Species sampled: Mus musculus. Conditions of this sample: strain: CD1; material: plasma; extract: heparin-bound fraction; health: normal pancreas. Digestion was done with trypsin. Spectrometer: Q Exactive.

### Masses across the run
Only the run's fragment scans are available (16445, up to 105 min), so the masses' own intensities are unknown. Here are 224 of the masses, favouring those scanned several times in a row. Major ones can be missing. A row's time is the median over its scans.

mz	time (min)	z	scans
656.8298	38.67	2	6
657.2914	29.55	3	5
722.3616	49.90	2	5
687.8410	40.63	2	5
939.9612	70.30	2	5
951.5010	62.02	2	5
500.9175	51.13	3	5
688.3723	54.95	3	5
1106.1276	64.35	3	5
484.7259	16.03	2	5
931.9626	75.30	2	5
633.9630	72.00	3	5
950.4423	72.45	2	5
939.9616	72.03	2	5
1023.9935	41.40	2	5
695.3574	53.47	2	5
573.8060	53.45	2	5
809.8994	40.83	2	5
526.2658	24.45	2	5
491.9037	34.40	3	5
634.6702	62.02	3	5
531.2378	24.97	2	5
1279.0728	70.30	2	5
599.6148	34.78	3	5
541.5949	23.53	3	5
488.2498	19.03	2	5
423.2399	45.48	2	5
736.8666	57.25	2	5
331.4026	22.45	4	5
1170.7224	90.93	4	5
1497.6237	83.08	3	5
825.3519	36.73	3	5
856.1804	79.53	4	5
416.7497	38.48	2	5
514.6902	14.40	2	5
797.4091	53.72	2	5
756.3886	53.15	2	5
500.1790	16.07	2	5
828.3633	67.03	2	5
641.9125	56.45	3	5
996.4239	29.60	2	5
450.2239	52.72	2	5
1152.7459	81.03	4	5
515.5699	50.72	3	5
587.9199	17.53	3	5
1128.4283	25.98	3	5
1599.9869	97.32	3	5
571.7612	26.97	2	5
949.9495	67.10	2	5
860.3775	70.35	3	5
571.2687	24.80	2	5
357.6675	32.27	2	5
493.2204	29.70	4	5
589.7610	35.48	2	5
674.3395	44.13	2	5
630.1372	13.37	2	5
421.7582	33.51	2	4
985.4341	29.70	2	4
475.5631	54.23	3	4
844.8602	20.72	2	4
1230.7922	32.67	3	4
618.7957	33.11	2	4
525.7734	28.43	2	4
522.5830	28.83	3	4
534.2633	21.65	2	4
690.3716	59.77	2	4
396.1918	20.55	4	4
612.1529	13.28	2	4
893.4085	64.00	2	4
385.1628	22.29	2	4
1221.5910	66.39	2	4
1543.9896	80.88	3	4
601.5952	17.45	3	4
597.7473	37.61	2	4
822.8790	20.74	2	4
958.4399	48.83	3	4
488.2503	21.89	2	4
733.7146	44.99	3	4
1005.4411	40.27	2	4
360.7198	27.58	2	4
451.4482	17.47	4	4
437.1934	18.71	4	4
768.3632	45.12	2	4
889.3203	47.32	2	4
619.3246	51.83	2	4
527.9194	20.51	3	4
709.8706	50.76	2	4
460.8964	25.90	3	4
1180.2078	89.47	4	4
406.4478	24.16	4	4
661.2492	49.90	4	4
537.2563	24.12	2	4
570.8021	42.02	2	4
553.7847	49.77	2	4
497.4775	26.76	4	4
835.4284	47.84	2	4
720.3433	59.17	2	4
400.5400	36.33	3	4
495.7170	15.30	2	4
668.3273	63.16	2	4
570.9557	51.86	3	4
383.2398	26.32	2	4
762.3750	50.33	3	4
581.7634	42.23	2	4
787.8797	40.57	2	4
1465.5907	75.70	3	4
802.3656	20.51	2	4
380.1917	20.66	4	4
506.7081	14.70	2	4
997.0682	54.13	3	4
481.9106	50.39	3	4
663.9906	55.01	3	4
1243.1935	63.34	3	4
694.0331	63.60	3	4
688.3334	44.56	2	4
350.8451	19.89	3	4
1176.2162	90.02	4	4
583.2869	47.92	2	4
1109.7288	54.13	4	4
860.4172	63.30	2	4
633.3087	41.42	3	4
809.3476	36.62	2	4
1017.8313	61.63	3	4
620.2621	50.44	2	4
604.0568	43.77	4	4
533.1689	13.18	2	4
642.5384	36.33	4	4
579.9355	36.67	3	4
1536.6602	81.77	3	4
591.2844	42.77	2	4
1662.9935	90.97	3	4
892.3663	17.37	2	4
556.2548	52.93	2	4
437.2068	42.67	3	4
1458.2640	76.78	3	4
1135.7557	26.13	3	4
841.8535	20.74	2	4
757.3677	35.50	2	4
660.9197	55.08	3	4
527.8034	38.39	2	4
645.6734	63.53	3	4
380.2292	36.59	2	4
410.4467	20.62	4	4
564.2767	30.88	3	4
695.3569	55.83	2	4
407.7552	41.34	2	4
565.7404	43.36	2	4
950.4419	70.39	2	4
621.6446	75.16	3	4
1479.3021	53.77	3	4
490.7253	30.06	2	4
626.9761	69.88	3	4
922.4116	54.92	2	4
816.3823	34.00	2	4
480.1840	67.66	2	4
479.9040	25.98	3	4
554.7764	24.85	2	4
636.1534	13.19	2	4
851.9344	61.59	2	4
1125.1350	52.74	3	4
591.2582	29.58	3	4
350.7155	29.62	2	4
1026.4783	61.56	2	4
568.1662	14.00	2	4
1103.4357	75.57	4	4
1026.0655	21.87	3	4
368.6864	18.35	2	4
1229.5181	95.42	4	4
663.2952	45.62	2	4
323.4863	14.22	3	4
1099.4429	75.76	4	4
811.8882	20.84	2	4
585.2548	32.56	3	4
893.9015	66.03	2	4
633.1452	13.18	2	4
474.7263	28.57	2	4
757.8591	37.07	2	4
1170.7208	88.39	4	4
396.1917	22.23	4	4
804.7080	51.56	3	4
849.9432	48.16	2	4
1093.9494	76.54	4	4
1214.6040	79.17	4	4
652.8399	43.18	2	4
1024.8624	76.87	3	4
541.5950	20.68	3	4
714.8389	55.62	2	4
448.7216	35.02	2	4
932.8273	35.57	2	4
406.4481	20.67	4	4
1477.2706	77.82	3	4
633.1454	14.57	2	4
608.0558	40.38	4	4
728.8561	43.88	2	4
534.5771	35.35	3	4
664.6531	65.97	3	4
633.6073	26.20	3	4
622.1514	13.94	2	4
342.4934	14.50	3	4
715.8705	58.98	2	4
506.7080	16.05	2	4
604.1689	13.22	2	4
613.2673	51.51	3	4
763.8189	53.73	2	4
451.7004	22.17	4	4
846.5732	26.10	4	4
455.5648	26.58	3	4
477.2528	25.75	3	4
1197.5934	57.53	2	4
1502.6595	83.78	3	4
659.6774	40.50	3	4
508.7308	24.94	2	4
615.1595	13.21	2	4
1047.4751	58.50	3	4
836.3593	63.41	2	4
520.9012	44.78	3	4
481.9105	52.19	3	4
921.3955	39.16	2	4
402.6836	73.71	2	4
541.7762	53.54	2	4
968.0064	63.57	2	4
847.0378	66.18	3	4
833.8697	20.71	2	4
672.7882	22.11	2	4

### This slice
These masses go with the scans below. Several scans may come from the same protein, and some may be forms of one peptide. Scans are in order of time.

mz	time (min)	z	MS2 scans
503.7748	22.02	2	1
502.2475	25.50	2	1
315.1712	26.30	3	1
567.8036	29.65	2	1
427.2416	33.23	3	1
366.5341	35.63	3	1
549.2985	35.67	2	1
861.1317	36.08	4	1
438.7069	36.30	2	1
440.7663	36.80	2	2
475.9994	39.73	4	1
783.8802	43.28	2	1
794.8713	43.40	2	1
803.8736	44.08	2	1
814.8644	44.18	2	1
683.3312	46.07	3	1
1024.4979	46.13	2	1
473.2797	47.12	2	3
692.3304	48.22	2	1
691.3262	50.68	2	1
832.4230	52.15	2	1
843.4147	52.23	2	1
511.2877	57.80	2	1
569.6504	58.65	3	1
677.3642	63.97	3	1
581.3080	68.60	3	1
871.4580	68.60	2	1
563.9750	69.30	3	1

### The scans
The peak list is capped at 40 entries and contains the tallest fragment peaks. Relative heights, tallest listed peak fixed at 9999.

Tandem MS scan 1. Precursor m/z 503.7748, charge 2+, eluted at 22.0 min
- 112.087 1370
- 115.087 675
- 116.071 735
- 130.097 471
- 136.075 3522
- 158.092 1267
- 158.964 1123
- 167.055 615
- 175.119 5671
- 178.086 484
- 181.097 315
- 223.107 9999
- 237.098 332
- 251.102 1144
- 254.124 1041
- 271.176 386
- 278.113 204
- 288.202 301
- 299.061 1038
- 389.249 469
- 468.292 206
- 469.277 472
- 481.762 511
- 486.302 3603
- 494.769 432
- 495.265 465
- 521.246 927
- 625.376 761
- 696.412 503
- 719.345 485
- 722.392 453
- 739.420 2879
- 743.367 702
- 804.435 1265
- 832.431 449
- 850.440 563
Peptide: SYNRPTLR
Reliability: 0.99
Not ruled out: none in contention
Protein: Coagulation factor V (F5, O88783)
Peaks accounted for: 175.12 is y1, 288.20 is y2, 389.25 is y3, 486.30 is y4, 251.10 is b2, 521.25 is b4, 719.35 is b6, 832.43 is b7, 158.09 is y1-NH3, 271.18 is y2-NH3, 468.29 is y4-H2O, 469.28 is y4-NH3, 625.38 is y5-NH3, 739.42 is y6-NH3, 223.11 is a2, 804.44 is a7, 494.77 is parent-H2O²⁺, 495.27 is parent-NH3²⁺, 278.11 is int YN, 112.09 is imm. R-NH3, 136.08 is imm. Y

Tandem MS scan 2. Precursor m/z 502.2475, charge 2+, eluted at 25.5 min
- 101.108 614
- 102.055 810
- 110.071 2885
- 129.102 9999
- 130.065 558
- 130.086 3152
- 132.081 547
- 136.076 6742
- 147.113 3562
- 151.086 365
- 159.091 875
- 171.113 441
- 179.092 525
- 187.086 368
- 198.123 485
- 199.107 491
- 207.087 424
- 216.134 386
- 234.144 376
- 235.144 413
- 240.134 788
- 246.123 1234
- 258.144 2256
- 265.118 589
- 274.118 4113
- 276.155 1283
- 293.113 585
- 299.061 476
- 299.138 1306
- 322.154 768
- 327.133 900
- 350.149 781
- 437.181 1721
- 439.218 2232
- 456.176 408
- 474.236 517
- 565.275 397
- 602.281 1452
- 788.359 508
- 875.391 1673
Peptide: KSWYYEK
Reliability: 0.99
Not ruled out: none in contention
Protein: Coagulation factor V (F5, O88783)
Peaks accounted for: 147.11 is y1, 276.16 is y2, 439.22 is y3, 602.28 is y4, 788.36 is y5, 875.39 is y6, 216.13 is b2, 565.28 is b4, 129.10 is y1-H2O, 130.09 is y1-NH3, 258.14 is y2-H2O, 198.12 is b2-H2O, 199.11 is b2-NH3, 101.11 is a1, 246.12 is int SW-CO, 265.12 is int YE-CO, 274.12 is int SW, 293.11 is int YE, 299.14 is int YY-CO, 322.15 is int WY-CO, 327.13 is int YY, 350.15 is int WY, 437.18 is int SWY, 456.18 is int YYE, 102.06 is imm. E, 136.08 is imm. Y, 159.09 is imm. W

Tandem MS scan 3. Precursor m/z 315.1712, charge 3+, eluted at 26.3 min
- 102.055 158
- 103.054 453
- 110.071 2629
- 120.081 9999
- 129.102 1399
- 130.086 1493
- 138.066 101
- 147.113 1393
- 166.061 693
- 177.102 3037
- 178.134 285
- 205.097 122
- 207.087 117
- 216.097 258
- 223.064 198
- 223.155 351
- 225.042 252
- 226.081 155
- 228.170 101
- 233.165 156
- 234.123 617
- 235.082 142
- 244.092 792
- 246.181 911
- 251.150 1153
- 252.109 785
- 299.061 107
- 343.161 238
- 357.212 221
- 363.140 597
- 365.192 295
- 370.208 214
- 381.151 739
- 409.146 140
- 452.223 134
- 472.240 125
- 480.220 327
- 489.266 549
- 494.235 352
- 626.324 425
Peptide: GFLHNEVK
Reliability: 0.99
Not ruled out: none in contention
Protein: Proteoglycan 4 (Prg4, Q9JM99)
Peaks accounted for: 147.11 is y1, 246.18 is y2, 489.27 is y4, 626.32 is y5, 370.21 is y6²⁺, 205.10 is b2, 129.10 is y1-H2O, 130.09 is y1-NH3, 228.17 is y2-H2O, 357.21 is y3-H2O, 472.24 is y4-NH3, 177.10 is a2, 216.10 is int NE-CO, 223.16 is int LH-CO, 226.08 is int NE-H2O, 244.09 is int NE, 251.15 is int LH, 252.11 is int HN, 343.16 is int NEV, 363.14 is int HNE-H2O, 365.19 is int LHN, 381.15 is int HNE, 480.22 is int HNEV, 494.24 is int LHNE, 102.06 is imm. E, 110.07 is imm. H, 120.08 is imm. F

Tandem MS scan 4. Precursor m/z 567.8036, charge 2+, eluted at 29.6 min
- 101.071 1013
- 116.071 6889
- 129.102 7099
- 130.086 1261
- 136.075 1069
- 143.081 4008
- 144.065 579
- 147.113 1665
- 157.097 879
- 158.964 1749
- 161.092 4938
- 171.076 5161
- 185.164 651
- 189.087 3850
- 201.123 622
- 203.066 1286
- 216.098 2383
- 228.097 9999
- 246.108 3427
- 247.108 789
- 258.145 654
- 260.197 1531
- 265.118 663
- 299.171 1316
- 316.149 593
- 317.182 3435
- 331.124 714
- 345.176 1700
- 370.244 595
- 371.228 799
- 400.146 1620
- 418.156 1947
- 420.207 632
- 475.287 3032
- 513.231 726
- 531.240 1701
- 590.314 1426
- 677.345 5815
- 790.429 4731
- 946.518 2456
Peptide: STGVISDSQIK
Reliability: 0.99
Not ruled out: none in contention
Protein: Coagulation factor V (F5, O88783)
Peaks accounted for: 147.11 is y1, 260.20 is y2, 475.29 is y4, 590.31 is y5, 677.35 is y6, 790.43 is y7, 946.52 is y9, 189.09 is b2, 246.11 is b3, 345.18 is b4, 129.10 is y1-H2O, 130.09 is y1-NH3, 370.24 is y3-H2O, 371.23 is y3-NH3, 171.08 is b2-H2O, 228.10 is b3-H2O, 161.09 is a2, 317.18 is a4, 157.10 is int GV, 201.12 is int IS, 203.07 is int SD, 216.10 is int SQ, 258.15 is int TGV, 316.15 is int ISD, 331.12 is int DSQ, 418.16 is int SDSQ, 101.07 is imm. Q

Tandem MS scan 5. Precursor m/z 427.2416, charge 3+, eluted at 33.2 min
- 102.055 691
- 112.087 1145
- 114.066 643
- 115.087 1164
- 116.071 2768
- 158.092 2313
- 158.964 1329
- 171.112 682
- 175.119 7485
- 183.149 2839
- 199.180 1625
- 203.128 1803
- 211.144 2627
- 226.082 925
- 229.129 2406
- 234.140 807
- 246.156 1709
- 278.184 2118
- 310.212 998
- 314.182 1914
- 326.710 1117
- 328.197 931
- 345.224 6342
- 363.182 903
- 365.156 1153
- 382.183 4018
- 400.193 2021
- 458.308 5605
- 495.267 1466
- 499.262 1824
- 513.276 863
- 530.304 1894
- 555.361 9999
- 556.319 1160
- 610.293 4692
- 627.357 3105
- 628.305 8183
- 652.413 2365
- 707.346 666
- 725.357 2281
Peptide: ENRLDPPIVAR
Reliability: 0.99
Not ruled out: none in contention
Protein: Coagulation factor V (F5, O88783)
Peaks accounted for: 175.12 is y1, 246.16 is y2, 345.22 is y3, 458.31 is y4, 555.36 is y5, 278.18 is y5²⁺, 652.41 is y6, 326.71 is y6²⁺, 400.19 is b3, 513.28 is b4, 628.31 is b5, 725.36 is b6, 363.18 is b6²⁺, 158.09 is y1-NH3, 229.13 is y2-NH3, 328.20 is y3-NH3, 226.08 is b2-H2O, 382.18 is b3-H2O, 495.27 is b4-H2O, 610.29 is b5-H2O, 707.35 is b6-H2O, 102.06 is a1, 171.11 is int VA, 183.15 is int PI-CO, 211.14 is int PI, 310.21 is int PIV, 499.26 is int NRLD, 112.09 is imm. R-NH3

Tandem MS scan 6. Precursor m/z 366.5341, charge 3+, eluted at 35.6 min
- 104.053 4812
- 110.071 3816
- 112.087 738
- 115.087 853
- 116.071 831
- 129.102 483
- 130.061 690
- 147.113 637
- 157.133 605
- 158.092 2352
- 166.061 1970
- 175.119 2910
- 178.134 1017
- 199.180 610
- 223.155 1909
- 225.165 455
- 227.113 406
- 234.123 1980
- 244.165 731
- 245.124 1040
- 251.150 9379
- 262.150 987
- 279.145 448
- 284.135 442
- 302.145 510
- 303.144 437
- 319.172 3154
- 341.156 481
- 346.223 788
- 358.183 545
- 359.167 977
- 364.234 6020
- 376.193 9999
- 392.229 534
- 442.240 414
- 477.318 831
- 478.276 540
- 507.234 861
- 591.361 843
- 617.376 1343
Peptide: LHLLNMGGSR
Reliability: 0.99
Not ruled out: none in contention
Protein: Coagulation factor V (F5, O88783)
Peaks accounted for: 175.12 is y1, 262.15 is y2, 319.17 is y3, 376.19 is y4, 507.23 is y5, 251.15 is b2, 364.23 is b3, 477.32 is b4, 591.36 is b5, 158.09 is y1-NH3, 245.12 is y2-NH3, 302.15 is y3-NH3, 358.18 is y4-H2O, 359.17 is y4-NH3, 346.22 is b3-H2O, 223.16 is a2, 478.28 is int HLLN, 104.05 is imm. M, 110.07 is imm. H, 112.09 is imm. R-NH3

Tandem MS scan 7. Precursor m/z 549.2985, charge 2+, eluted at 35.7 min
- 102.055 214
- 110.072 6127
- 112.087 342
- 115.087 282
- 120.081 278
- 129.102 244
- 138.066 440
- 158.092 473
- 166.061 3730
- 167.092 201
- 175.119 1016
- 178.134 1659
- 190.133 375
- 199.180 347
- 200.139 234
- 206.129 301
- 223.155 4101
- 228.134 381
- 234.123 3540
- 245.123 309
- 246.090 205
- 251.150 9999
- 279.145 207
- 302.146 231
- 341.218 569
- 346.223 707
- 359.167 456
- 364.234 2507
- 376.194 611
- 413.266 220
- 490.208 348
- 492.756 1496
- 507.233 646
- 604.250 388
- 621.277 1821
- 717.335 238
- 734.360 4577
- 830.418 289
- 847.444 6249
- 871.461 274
The same neutral mass as scan 6, in a different charge state and at about the same time. Recurring here: scan 6's b2, b3, y1, y4 and y5.
Peptide: LHLLNMGGSR
Reliability: 0.99
Not ruled out: none in contention
Protein: Coagulation factor V (F5, O88783)
Peaks accounted for: 175.12 is y1, 376.19 is y4, 507.23 is y5, 621.28 is y6, 734.36 is y7, 847.44 is y8, 492.76 is y9²⁺, 251.15 is b2, 364.23 is b3, 158.09 is y1-NH3, 245.12 is y2-NH3, 302.15 is y3-NH3, 359.17 is y4-NH3, 490.21 is y5-NH3, 604.25 is y6-NH3, 717.34 is y7-NH3, 830.42 is y8-NH3, 346.22 is b3-H2O, 223.16 is a2, 200.14 is int LN-CO, 228.13 is int LN, 246.09 is int NM, 341.22 is int LLN, 110.07 is imm. H, 112.09 is imm. R-NH3

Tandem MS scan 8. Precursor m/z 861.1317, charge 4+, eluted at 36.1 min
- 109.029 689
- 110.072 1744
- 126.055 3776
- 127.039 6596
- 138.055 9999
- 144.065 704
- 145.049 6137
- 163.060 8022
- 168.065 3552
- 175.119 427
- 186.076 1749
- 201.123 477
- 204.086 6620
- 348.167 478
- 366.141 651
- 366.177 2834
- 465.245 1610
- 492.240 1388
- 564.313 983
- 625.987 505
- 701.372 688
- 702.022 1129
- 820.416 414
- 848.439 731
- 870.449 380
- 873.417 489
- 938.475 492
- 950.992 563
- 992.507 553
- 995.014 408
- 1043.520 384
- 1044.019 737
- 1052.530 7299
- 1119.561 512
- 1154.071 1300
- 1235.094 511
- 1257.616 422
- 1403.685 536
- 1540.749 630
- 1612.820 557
Peptide: DIHVVHFHGQTLLDN[+1540.5285]R
Reliability: 0.90
Not ruled out: none in contention
Protein: Coagulation factor V (F5, O88783)
Peaks accounted for: 175.12 is y1, 366.18 is b3, 465.25 is b4, 564.31 is b5, 701.37 is b6, 848.44 is b7, 1612.82 is b14, 348.17 is b3-H2O, 201.12 is a2, 138.06 is oxonium HexNAc fragment, 144.07 is oxonium HexNAc fragment, 168.07 is oxonium HexNAc-2H2O, 186.08 is oxonium HexNAc-H2O, 204.09 is oxonium HexNAc, 366.14 is oxonium HexHexNAc, 702.02 is Y1³⁺, 950.99 is Y0²⁺, 1052.53 is Y1²⁺, 1154.07 is Y2²⁺, 1235.09 is Y3²⁺, 110.07 is imm. H

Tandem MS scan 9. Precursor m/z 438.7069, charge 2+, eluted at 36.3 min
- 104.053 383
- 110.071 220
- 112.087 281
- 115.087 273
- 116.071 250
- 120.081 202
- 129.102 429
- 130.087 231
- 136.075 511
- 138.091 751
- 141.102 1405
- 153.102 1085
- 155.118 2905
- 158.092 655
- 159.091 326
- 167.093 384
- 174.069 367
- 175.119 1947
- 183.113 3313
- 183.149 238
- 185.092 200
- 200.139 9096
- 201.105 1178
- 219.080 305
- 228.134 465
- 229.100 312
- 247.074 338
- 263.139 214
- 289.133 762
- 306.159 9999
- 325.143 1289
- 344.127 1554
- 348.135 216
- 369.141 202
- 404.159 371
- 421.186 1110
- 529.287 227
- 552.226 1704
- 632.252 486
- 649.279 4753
Peptide: NLPMDMR
Reliability: 0.99
Not ruled out: none in contention
Protein: Coagulation factor V (F5, O88783)
Peaks accounted for: 175.12 is y1, 306.16 is y2, 421.19 is y3, 552.23 is y4, 649.28 is y5, 325.14 is y5²⁺, 228.13 is b2, 158.09 is y1-NH3, 289.13 is y2-NH3, 404.16 is y3-NH3, 632.25 is y5-NH3, 200.14 is a2, 201.11 is int PM-CO, 219.08 is int MD-CO, 229.10 is int PM, 247.07 is int MD, 344.13 is int PMD, 104.05 is imm. M, 112.09 is imm. R-NH3

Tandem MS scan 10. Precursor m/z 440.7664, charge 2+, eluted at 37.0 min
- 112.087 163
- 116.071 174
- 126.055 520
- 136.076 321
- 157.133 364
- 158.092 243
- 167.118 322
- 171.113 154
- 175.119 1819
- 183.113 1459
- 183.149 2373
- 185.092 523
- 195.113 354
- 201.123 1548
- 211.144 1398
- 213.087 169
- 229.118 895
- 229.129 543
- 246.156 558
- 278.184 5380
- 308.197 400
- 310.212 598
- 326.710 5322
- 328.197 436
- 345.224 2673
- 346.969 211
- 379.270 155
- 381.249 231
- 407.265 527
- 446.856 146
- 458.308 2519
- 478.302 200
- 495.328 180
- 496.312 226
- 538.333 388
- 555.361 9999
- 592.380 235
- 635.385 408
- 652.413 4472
Relative to scan 5, the neutral mass is about 399.18 Da lighter. Recurring here: that scan's y1, y2, y3, y4, y5, y5²⁺, y6 and y6²⁺. Shifted by that mass: that scan's b5 to 229.12 (b2 here).
Peptide: LDPPIVAR
Reliability: 0.99
Not ruled out: none in contention
Protein: Coagulation factor V (F5, O88783)
Peaks accounted for: 175.12 is y1, 246.16 is y2, 345.22 is y3, 458.31 is y4, 555.36 is y5, 278.18 is y5²⁺, 652.41 is y6, 326.71 is y6²⁺, 229.12 is b2, 158.09 is y1-NH3, 229.13 is y2-NH3, 328.20 is y3-NH3, 538.33 is y5-NH3, 201.12 is a2, 167.12 is int PP-CO, 171.11 is int VA, 183.15 is int PI-CO, 185.09 is int DP-CO, 195.11 is int PP, 211.14 is int PI, 213.09 is int DP, 308.20 is int PPI, 310.21 is int PIV, 381.25 is int PIVA, 407.27 is int PPIV, 478.30 is int PPIVA, 112.09 is imm. R-NH3

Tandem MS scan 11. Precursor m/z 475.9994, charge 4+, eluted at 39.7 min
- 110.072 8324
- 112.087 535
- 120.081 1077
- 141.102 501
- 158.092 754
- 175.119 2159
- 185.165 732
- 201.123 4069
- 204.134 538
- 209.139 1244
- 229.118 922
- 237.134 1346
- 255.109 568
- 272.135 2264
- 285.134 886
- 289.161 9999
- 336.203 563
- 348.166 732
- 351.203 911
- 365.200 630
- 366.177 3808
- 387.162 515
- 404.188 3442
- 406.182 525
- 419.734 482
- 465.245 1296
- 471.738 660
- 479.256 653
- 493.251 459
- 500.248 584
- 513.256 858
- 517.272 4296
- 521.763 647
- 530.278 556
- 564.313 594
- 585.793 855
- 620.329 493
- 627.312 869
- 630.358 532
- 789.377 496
Peptide: DIHVVHFHGQTLLDNR
Reliability: 0.99
Not ruled out: none in contention
Protein: Coagulation factor V (F5, O88783)
Peaks accounted for: 175.12 is y1, 289.16 is y2, 404.19 is y3, 517.27 is y4, 630.36 is y5, 229.12 is b2, 366.18 is b3, 465.25 is b4, 564.31 is b5, 493.25 is b8²⁺, 521.76 is b9²⁺, 585.79 is b10²⁺, 158.09 is y1-NH3, 272.14 is y2-NH3, 387.16 is y3-NH3, 500.25 is y4-NH3, 348.17 is b3-H2O, 627.31 is b11-H2O²⁺, 201.12 is a2, 471.74 is parent-NH3⁴⁺, 209.14 is int HV-CO, 237.13 is int HV, 285.13 is int HF, 336.20 is int HVV, 110.07 is imm. H, 112.09 is imm. R-NH3, 120.08 is imm. F

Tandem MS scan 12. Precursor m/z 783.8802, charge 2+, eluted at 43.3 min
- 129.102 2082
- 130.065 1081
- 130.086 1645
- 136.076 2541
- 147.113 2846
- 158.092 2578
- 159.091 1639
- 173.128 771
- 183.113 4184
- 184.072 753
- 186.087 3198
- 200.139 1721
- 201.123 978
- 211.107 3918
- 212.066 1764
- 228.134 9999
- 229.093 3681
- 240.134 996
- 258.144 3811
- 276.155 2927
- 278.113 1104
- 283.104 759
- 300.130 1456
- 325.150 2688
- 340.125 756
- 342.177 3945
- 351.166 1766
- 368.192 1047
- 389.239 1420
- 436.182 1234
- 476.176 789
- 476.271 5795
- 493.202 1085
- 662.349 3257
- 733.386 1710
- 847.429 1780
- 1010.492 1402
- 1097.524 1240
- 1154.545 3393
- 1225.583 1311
Peptide: LNNAGSYNAWSIEK
Reliability: 0.99
Not ruled out: none in contention
Protein: Coagulation factor V (F5, O88783)
Peaks accounted for: 147.11 is y1, 276.16 is y2, 389.24 is y3, 476.27 is y4, 662.35 is y5, 733.39 is y6, 847.43 is y7, 1010.49 is y8, 1097.52 is y9, 1154.55 is y10, 1225.58 is y11, 228.13 is b2, 342.18 is b3, 129.10 is y1-H2O, 130.09 is y1-NH3, 258.14 is y2-H2O, 211.11 is b2-NH3, 325.15 is b3-NH3, 200.14 is a2, 158.09 is int NA-CO, 173.13 is int SI-CO, 183.11 is int SI-H2O, 186.09 is int NA, 201.12 is int SI, 229.09 is int NN, 278.11 is int YN, 300.13 is int NNA, 436.18 is int SYNA, 136.08 is imm. Y, 159.09 is imm. W

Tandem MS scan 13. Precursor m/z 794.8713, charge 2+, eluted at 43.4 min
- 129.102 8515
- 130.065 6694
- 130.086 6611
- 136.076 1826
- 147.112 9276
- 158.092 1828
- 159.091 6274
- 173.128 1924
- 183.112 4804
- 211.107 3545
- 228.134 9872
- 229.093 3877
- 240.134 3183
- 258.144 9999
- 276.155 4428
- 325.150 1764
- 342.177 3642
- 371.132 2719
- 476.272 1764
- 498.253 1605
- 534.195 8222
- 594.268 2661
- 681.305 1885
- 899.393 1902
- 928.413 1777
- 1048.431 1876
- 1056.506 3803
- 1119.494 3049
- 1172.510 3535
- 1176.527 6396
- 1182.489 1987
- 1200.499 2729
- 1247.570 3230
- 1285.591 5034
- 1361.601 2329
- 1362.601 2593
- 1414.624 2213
Peptide: unidentified

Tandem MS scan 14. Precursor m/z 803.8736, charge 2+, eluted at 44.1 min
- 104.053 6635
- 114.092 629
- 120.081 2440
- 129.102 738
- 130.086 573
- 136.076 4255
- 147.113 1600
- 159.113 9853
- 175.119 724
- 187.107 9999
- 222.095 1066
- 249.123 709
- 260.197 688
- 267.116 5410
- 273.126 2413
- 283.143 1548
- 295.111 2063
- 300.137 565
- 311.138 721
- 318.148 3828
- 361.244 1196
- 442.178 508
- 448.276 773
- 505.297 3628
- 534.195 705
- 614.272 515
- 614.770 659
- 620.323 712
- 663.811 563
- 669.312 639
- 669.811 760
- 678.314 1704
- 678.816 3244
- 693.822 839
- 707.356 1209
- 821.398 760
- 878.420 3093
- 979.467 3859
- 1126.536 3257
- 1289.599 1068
Peptide: SVMYFTGNSDGSTIK
Reliability: 0.99
Not ruled out: none in contention
Protein: Coagulation factor V (F5, O88783)
Peaks accounted for: 147.11 is y1, 260.20 is y2, 361.24 is y3, 448.28 is y4, 505.30 is y5, 620.32 is y6, 707.36 is y7, 821.40 is y8, 878.42 is y9, 979.47 is y10, 1126.54 is y11, 1289.60 is y12, 187.11 is b2, 318.15 is b3, 129.10 is y1-H2O, 130.09 is y1-NH3, 300.14 is b3-H2O, 159.11 is a2, 249.12 is int FT, 267.12 is int MY-CO, 283.14 is int YF-CO, 295.11 is int MY, 311.14 is int YF, 442.18 is int MYF, 104.05 is imm. M, 120.08 is imm. F, 136.08 is imm. Y

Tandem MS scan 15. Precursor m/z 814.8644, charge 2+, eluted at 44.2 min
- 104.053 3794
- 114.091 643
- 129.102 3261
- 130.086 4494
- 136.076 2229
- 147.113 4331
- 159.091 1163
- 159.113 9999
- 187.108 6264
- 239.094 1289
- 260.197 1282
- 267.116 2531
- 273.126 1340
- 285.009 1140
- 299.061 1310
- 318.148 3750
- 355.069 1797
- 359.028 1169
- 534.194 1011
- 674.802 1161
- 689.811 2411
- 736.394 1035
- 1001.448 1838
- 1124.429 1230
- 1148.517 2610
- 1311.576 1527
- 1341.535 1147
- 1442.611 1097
Against scan 14, the neutral mass is about 21.98 Da heavier. The peaks in common include that scan's b2, b3, y1 and y2. Moved by the same mass: that scan's y10 to 1001.45, y11 to 1148.52, y12 to 1311.58.
Peptide: SVMYFTGNSDGSTIK with a sodium ion in place of a proton (+21.982 Da); the site is not settled
Reliability: 0.90
Not ruled out: none in contention
Protein: Coagulation factor V (F5, O88783)
Peaks accounted for: 147.11 is y1, 260.20 is y2, 1001.45 is y10, 1148.52 is y11, 1311.58 is y12, 1442.61 is y13, 187.11 is b2, 318.15 is b3, 1124.43 is b10, 129.10 is y1-H2O, 130.09 is y1-NH3, 159.11 is a2, 104.05 is imm. M, 136.08 is imm. Y

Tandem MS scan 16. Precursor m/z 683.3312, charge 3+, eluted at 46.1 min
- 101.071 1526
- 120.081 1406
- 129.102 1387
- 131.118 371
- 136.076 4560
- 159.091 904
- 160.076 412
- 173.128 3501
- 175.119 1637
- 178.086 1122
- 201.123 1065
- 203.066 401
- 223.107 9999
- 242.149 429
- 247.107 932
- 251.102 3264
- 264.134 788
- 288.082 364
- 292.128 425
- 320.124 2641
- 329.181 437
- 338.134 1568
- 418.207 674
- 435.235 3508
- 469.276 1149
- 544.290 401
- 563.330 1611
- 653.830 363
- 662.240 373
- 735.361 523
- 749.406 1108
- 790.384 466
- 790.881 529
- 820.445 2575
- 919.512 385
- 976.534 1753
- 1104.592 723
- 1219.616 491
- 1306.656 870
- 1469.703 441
Peptide: SYSIQYSDQGVAWKPYR
Reliability: 0.99
Not ruled out: none in contention
Protein: Coagulation factor V (F5, O88783)
Peaks accounted for: 175.12 is y1, 435.24 is y3, 563.33 is y4, 749.41 is y5, 820.45 is y6, 919.51 is y7, 976.53 is y8, 1104.59 is y9, 1219.62 is y10, 1306.66 is y11, 653.83 is y11²⁺, 1469.70 is y12, 735.36 is y12²⁺, 251.10 is b2, 338.13 is b3, 418.21 is y3-NH3, 544.29 is y9-NH3²⁺, 790.38 is y13-H2O²⁺, 790.88 is y13-NH3²⁺, 320.12 is b3-H2O, 223.11 is a2, 173.13 is int SI-CO, 201.12 is int SI, 203.07 is int SD, 242.15 is int IQ, 264.13 is int QY-CO, 292.13 is int QY, 329.18 is int SIQ, 101.07 is imm. Q, 136.08 is imm. Y, 159.09 is imm. W

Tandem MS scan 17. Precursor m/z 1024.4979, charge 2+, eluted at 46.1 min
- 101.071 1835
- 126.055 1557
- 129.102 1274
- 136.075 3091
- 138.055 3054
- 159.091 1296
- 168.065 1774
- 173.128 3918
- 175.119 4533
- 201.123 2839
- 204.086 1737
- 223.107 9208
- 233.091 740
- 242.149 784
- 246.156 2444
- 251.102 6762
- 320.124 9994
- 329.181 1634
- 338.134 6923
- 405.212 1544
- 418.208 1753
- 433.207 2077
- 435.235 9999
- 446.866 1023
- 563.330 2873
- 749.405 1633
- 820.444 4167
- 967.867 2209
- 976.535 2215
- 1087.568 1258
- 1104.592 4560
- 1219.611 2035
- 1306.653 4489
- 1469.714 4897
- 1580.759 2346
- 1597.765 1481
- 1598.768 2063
Same neutral mass as scan 16, at another charge and at about the same time. Recurring here: scan 16's y4, y5, y6, y8, y9, y10, y11 and y12.
Peptide: SYSIQYSDQGVAWKPYR
Reliability: 0.99
Not ruled out: none in contention
Protein: Coagulation factor V (F5, O88783)
Peaks accounted for: 175.12 is y1, 435.24 is y3, 563.33 is y4, 749.41 is y5, 820.44 is y6, 976.54 is y8, 1104.59 is y9, 1219.61 is y10, 1306.65 is y11, 1469.71 is y12, 1597.77 is y13, 251.10 is b2, 338.13 is b3, 418.21 is y3-NH3, 1087.57 is y9-NH3, 1580.76 is y13-NH3, 233.09 is b2-H2O, 320.12 is b3-H2O, 433.21 is b4-H2O, 223.11 is a2, 173.13 is int SI-CO, 201.12 is int SI, 242.15 is int IQ, 329.18 is int SIQ, 405.21 is int IQY, 101.07 is imm. Q, 136.08 is imm. Y, 159.09 is imm. W, 1598.77 is y13 iso1

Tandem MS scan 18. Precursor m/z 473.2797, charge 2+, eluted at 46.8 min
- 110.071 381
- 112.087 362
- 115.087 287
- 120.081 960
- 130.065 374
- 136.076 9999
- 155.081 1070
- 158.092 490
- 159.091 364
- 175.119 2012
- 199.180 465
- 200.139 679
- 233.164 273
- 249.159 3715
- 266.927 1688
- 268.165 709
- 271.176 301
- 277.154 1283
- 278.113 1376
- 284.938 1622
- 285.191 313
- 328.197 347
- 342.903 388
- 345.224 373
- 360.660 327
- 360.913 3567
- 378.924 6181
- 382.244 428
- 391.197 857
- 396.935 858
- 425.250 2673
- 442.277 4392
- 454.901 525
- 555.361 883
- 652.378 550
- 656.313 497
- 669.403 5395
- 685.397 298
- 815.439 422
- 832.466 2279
Peptide: IYNLPGLR
Reliability: 0.99
Not ruled out: none in contention
Protein: Coagulation factor V (F5, O88783)
Peaks accounted for: 175.12 is y1, 345.22 is y3, 442.28 is y4, 555.36 is y5, 669.40 is y6, 832.47 is y7, 277.15 is b2, 391.20 is b3, 158.09 is y1-NH3, 271.18 is y2-NH3, 328.20 is y3-NH3, 425.25 is y4-NH3, 652.38 is y6-NH3, 815.44 is y7-NH3, 249.16 is a2, 155.08 is int PG, 268.17 is int LPG, 278.11 is int YN, 112.09 is imm. R-NH3, 136.08 is imm. Y

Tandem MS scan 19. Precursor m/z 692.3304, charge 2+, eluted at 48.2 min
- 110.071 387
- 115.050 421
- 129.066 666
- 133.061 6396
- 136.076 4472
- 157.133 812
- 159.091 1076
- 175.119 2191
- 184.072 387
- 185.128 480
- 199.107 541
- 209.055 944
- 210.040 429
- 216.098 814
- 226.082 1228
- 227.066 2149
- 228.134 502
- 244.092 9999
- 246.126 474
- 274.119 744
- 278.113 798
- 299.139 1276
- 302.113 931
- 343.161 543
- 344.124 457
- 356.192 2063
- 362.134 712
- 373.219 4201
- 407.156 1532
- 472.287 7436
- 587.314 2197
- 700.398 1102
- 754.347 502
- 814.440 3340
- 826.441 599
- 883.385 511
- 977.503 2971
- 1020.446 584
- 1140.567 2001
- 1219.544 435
Peptide: DQYYNIDVPTR
Reliability: 0.99
Not ruled out: none in contention
Protein: Proteoglycan 4 (Prg4, Q9JM99)
Peaks accounted for: 175.12 is y1, 373.22 is y3, 472.29 is y4, 587.31 is y5, 700.40 is y6, 814.44 is y7, 977.50 is y8, 1140.57 is y9, 244.09 is b2, 407.16 is b3, 356.19 is y3-NH3, 226.08 is b2-H2O, 227.07 is b2-NH3, 216.10 is a2, 199.11 is int PT, 228.13 is int NI, 278.11 is int YN, 343.16 is int NID, 136.08 is imm. Y
Further peaks fit a co-eluting peptide: LADWVC[+57.0215]LAQHESNYNTR (3+), giving 185.13 is b2, 754.35 is y6, 883.39 is y7, 1020.45 is y8, 1219.54 is y10

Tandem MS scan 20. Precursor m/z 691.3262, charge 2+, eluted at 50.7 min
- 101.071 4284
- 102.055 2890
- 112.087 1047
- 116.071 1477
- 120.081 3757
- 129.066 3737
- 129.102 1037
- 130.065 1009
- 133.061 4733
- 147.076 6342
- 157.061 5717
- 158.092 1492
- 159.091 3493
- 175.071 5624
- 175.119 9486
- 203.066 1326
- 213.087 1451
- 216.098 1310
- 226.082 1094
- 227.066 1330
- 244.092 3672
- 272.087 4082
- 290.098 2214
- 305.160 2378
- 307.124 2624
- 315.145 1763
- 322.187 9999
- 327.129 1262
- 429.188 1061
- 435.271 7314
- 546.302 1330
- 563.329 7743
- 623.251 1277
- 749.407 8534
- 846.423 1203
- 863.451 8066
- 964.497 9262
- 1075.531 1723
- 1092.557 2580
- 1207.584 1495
Peptide: SSDQTNWQIFR
Reliability: 0.99
Not ruled out: none in contention
Protein: Coagulation factor V (F5, O88783)
Peaks accounted for: 175.12 is y1, 322.19 is y2, 435.27 is y3, 563.33 is y4, 749.41 is y5, 863.45 is y6, 964.50 is y7, 1092.56 is y8, 1207.58 is y9, 175.07 is b2, 290.10 is b3, 158.09 is y1-NH3, 305.16 is y2-NH3, 546.30 is y4-NH3, 846.42 is y6-NH3, 1075.53 is y8-NH3, 157.06 is b2-H2O, 272.09 is b3-H2O, 147.08 is a2, 203.07 is int SD, 216.10 is int TN, 244.09 is int DQ, 315.15 is int WQ, 429.19 is int NWQ, 101.07 is imm. Q, 112.09 is imm. R-NH3, 120.08 is imm. F, 159.09 is imm. W

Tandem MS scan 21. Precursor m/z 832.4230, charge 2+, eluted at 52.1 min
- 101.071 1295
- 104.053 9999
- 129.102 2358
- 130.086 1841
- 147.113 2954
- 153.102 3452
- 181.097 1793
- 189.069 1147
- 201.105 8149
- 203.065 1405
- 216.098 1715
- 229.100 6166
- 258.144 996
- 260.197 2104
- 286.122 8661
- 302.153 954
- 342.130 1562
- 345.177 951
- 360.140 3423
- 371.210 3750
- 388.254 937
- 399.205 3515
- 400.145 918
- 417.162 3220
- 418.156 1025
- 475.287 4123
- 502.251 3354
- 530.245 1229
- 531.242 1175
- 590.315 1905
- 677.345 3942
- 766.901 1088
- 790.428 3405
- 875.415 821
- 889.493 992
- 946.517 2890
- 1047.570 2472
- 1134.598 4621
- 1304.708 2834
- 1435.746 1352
Against scan 4, this peptide measures about 529.24 Da heavier. Recurring here: that scan's y1, y2, y4, y5, y6, y7 and y9.
Peptide: MPMGLSTGVISDSQIK
Reliability: 0.99
Not ruled out: none in contention
Protein: Coagulation factor V (F5, O88783)
Peaks accounted for: 147.11 is y1, 260.20 is y2, 388.25 is y3, 475.29 is y4, 590.32 is y5, 677.35 is y6, 790.43 is y7, 889.49 is y8, 946.52 is y9, 1047.57 is y10, 1134.60 is y11, 1304.71 is y13, 1435.75 is y14, 766.90 is y15²⁺, 229.10 is b2, 360.14 is b3, 417.16 is b4, 530.25 is b5, 129.10 is y1-H2O, 130.09 is y1-NH3, 342.13 is b3-H2O, 201.11 is a2, 502.25 is a5, 189.07 is int MG, 203.07 is int SD, 216.10 is int SQ, 258.14 is int GLS, 286.12 is int PMG, 302.15 is int MGL, 345.18 is int STGV, 399.21 is int PMGL, 418.16 is int SDSQ, 101.07 is imm. Q, 104.05 is imm. M

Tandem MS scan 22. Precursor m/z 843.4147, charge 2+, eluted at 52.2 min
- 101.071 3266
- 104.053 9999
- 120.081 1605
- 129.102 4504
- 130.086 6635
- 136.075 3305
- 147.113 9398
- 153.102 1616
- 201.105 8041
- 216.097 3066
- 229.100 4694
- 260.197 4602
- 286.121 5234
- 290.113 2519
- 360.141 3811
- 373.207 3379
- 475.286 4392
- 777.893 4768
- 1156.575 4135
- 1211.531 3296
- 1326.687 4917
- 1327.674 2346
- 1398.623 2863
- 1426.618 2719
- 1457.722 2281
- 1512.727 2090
Peptide: MPMGLSTGVISDSQIK + a sodium ion in place of a proton (+21.982 Da) (site open)
Reliability: 0.40
Not ruled out: none in contention
Protein: Coagulation factor V (F5, O88783), if the peptide is right
Peaks accounted for: 147.11 is y1, 260.20 is y2, 475.29 is y4, 1156.58 is y11, 1326.69 is y13, 1457.72 is y14, 777.89 is y15²⁺, 229.10 is b2, 360.14 is b3, 1211.53 is b12, 1426.62 is b14, 129.10 is y1-H2O, 130.09 is y1-NH3, 201.11 is a2, 216.10 is int SQ, 286.12 is int PMG, 101.07 is imm. Q, 104.05 is imm. M

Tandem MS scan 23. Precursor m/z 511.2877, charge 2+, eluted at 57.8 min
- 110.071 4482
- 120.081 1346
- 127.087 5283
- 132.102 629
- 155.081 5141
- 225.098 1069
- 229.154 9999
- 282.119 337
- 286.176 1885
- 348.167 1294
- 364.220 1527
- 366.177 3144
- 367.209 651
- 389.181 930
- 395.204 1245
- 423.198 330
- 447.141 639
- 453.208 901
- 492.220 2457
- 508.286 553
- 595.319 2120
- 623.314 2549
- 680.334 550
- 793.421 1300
Peptide: DIHSGLIGPL
Reliability: 0.99
Not ruled out: none in contention
Protein: Coagulation factor V (F5, O88783)
Peaks accounted for: 132.10 is y1, 229.15 is y2, 286.18 is y3, 366.18 is b3, 453.21 is b4, 623.31 is b6, 793.42 is b8, 348.17 is b3-H2O, 492.22 is b5-H2O, 595.32 is a6, 127.09 is int GP-CO, 155.08 is int GP, 225.10 is int HS, 282.12 is int HSG, 395.20 is int IHSG, 110.07 is imm. H

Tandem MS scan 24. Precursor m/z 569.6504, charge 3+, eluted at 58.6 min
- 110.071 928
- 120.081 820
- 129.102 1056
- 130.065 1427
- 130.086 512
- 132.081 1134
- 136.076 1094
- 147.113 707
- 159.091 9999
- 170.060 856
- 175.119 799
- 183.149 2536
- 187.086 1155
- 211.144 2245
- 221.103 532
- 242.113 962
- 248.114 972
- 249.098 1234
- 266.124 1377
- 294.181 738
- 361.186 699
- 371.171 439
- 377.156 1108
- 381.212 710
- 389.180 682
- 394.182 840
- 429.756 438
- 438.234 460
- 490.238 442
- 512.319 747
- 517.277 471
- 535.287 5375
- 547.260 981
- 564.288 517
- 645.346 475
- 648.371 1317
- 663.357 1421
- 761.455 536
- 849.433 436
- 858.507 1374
Peptide: QHQLGVWPLLPGSFK
Reliability: 0.99
Not ruled out: none in contention
Protein: Coagulation factor V (F5, O88783)
Peaks accounted for: 147.11 is y1, 294.18 is y2, 381.21 is y3, 438.23 is y4, 535.29 is y5, 648.37 is y6, 761.46 is y7, 858.51 is y8, 429.76 is y8²⁺, 266.12 is b2, 394.18 is b3, 564.29 is b5, 663.36 is b6, 849.43 is b7, 129.10 is y1-H2O, 130.09 is y1-NH3, 517.28 is y5-H2O, 248.11 is b2-H2O, 249.10 is b2-NH3, 377.16 is b3-NH3, 490.24 is b4-NH3, 547.26 is b5-NH3, 645.35 is b6-H2O, 183.15 is int PL-CO, 211.14 is int PL, 242.11 is int PGS, 389.18 is int PGSF, 110.07 is imm. H, 120.08 is imm. F, 159.09 is imm. W

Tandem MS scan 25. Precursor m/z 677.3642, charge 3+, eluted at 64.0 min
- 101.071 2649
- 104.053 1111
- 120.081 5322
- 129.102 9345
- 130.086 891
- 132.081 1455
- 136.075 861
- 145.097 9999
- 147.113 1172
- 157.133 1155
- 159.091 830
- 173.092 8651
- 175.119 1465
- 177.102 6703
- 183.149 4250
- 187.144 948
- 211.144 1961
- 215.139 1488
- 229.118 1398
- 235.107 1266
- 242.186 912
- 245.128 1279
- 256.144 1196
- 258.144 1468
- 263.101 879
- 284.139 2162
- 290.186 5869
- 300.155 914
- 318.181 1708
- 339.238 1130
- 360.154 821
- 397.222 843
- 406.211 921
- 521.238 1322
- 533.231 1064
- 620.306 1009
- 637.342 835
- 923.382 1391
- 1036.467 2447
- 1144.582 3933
Peptide: TALDFPIKPWIQVDMQK
Reliability: 0.90
Not ruled out: none in contention
Protein: Coagulation factor V (F5, O88783)
Peaks accounted for: 147.11 is y1, 406.21 is y3, 521.24 is y4, 620.31 is y5, 1144.58 is y9, 173.09 is b2, 129.10 is y1-H2O, 130.09 is y1-NH3, 258.14 is y2-NH3, 145.10 is a2, 300.16 is int ALD, 339.24 is int PIK, 360.15 is int DFP, 397.22 is int PWI, 101.07 is imm. Q, 104.05 is imm. M, 120.08 is imm. F, 159.09 is imm. W

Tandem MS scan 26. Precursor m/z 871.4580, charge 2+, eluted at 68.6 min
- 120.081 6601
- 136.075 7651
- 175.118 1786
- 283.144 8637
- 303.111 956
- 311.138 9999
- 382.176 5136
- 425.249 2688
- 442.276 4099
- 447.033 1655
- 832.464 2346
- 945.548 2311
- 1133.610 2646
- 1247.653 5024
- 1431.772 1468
Compared with scan 18, this peptide measures about 796.36 Da heavier. The peaks in common include scan 18's y1, y4 and y7.
Peptide: FYAINGMIYNLPGLR
Reliability: 0.99
Not ruled out: none in contention
Protein: Coagulation factor V (F5, O88783)
Peaks accounted for: 175.12 is y1, 442.28 is y4, 832.46 is y7, 945.55 is y8, 1133.61 is y10, 1247.65 is y11, 1431.77 is y13, 311.14 is b2, 382.18 is b3, 425.25 is y4-NH3, 283.14 is a2, 303.11 is int NGM, 120.08 is imm. F, 136.08 is imm. Y

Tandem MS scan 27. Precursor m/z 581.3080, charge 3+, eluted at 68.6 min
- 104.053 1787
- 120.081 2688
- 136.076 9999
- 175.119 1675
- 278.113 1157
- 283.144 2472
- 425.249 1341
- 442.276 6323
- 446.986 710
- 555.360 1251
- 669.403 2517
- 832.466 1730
Same neutral mass as scan 26, in a different charge state and at about the same time. Recurring here: that scan's y1, y4 and y7.
Peptide: FYAINGMIYNLPGLR
Reliability: 0.90
Not ruled out: none in contention
Protein: Coagulation factor V (F5, O88783)
Peaks accounted for: 175.12 is y1, 442.28 is y4, 555.36 is y5, 669.40 is y6, 832.47 is y7, 425.25 is y4-NH3, 283.14 is a2, 278.11 is int YN, 104.05 is imm. M, 120.08 is imm. F, 136.08 is imm. Y

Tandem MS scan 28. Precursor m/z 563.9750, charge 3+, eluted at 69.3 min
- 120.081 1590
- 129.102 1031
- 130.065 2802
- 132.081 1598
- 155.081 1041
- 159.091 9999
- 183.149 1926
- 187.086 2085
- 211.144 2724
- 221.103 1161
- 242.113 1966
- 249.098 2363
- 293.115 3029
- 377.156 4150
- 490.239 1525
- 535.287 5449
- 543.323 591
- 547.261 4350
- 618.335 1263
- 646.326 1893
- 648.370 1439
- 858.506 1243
Relative to scan 24, the neutral mass is about 17.03 Da lighter. The peaks in common include that scan's y5, y6 and y8. Moved by the same mass: scan 24's b2 to 249.10, b3 to 377.16, b5 to 547.26, b6 to 646.33.
Peptide: [-17.0265]-QHQLGVWPLLPGSFK
Reliability: 0.99
Not ruled out: none in contention
Protein: Coagulation factor V (F5, O88783)
Peaks accounted for: 535.29 is y5, 648.37 is y6, 858.51 is y8, 249.10 is b2, 377.16 is b3, 490.24 is b4, 547.26 is b5, 646.33 is b6, 129.10 is y1-H2O, 618.34 is b11-NH3²⁺, 221.10 is a2, 155.08 is int PG, 183.15 is int PL-CO, 211.14 is int PL, 242.11 is int PGS, 120.08 is imm. F, 159.09 is imm. W

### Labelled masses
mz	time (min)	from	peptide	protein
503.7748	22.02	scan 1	SYNRPTLR	F5
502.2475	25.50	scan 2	KSWYYEK	F5
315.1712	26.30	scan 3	GFLHNEVK	Prg4
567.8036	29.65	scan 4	STGVISDSQIK	F5
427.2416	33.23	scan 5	ENRLDPPIVAR	F5
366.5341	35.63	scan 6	LHLLNMGGSR	F5
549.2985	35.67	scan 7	LHLLNMGGSR	F5
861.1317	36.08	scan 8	DIHVVHFHGQTLLDN[+1540.5285]R	F5
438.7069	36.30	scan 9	NLPMDMR	F5
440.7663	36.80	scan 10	LDPPIVAR	F5
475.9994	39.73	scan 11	DIHVVHFHGQTLLDNR	F5
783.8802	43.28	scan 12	LNNAGSYNAWSIEK	F5
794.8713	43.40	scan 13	unlabelled	-
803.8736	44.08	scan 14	SVMYFTGNSDGSTIK	F5
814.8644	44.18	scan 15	SVMYFTGNSDGSTIK with a sodium ion in place of a proton (+21.982 Da); the site is not settled	F5
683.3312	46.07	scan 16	SYSIQYSDQGVAWKPYR	F5
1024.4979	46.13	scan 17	SYSIQYSDQGVAWKPYR	F5
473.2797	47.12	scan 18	IYNLPGLR	F5
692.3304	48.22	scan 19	DQYYNIDVPTR	Prg4
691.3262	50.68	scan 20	SSDQTNWQIFR	F5
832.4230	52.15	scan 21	MPMGLSTGVISDSQIK	F5
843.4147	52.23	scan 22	MPMGLSTGVISDSQIK with a sodium ion in place of a proton (+21.982 Da) (unlocalised) (only a guess)	F5, if the peptide is right
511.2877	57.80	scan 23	DIHSGLIGPL	F5
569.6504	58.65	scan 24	QHQLGVWPLLPGSFK	F5
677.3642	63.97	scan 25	TALDFPIKPWIQVDMQK	F5
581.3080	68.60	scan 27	FYAINGMIYNLPGLR	F5
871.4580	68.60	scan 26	FYAINGMIYNLPGLR	F5
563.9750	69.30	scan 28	[-17.0265]-QHQLGVWPLLPGSFK	F5

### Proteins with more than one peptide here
- Scans 1, 2, 4, 5, 6, 7, 8, 9, 10, 11, 12, 14, 15, 16, 17, 18, 20, 21, 23, 24, 25, 26, 27 and 28: 18 peptides of Coagulation factor V (F5, O88783). These scans cover residues 1699-1708, 1721-1727, 1740-1746, 1764-1778, 1787-1812, 1815-1829, 1868-1883, 1898-1928, 1957-1967, 1973-1998, 2007-2014 and 2111-2127 of its 2183 residues. Scan 22 may belong here too.
- Scans 3 and 19: 2 peptides of Proteoglycan 4 (Prg4, Q9JM99). These scans cover residues 981-988 and 1023-1033 of its 1054 residues.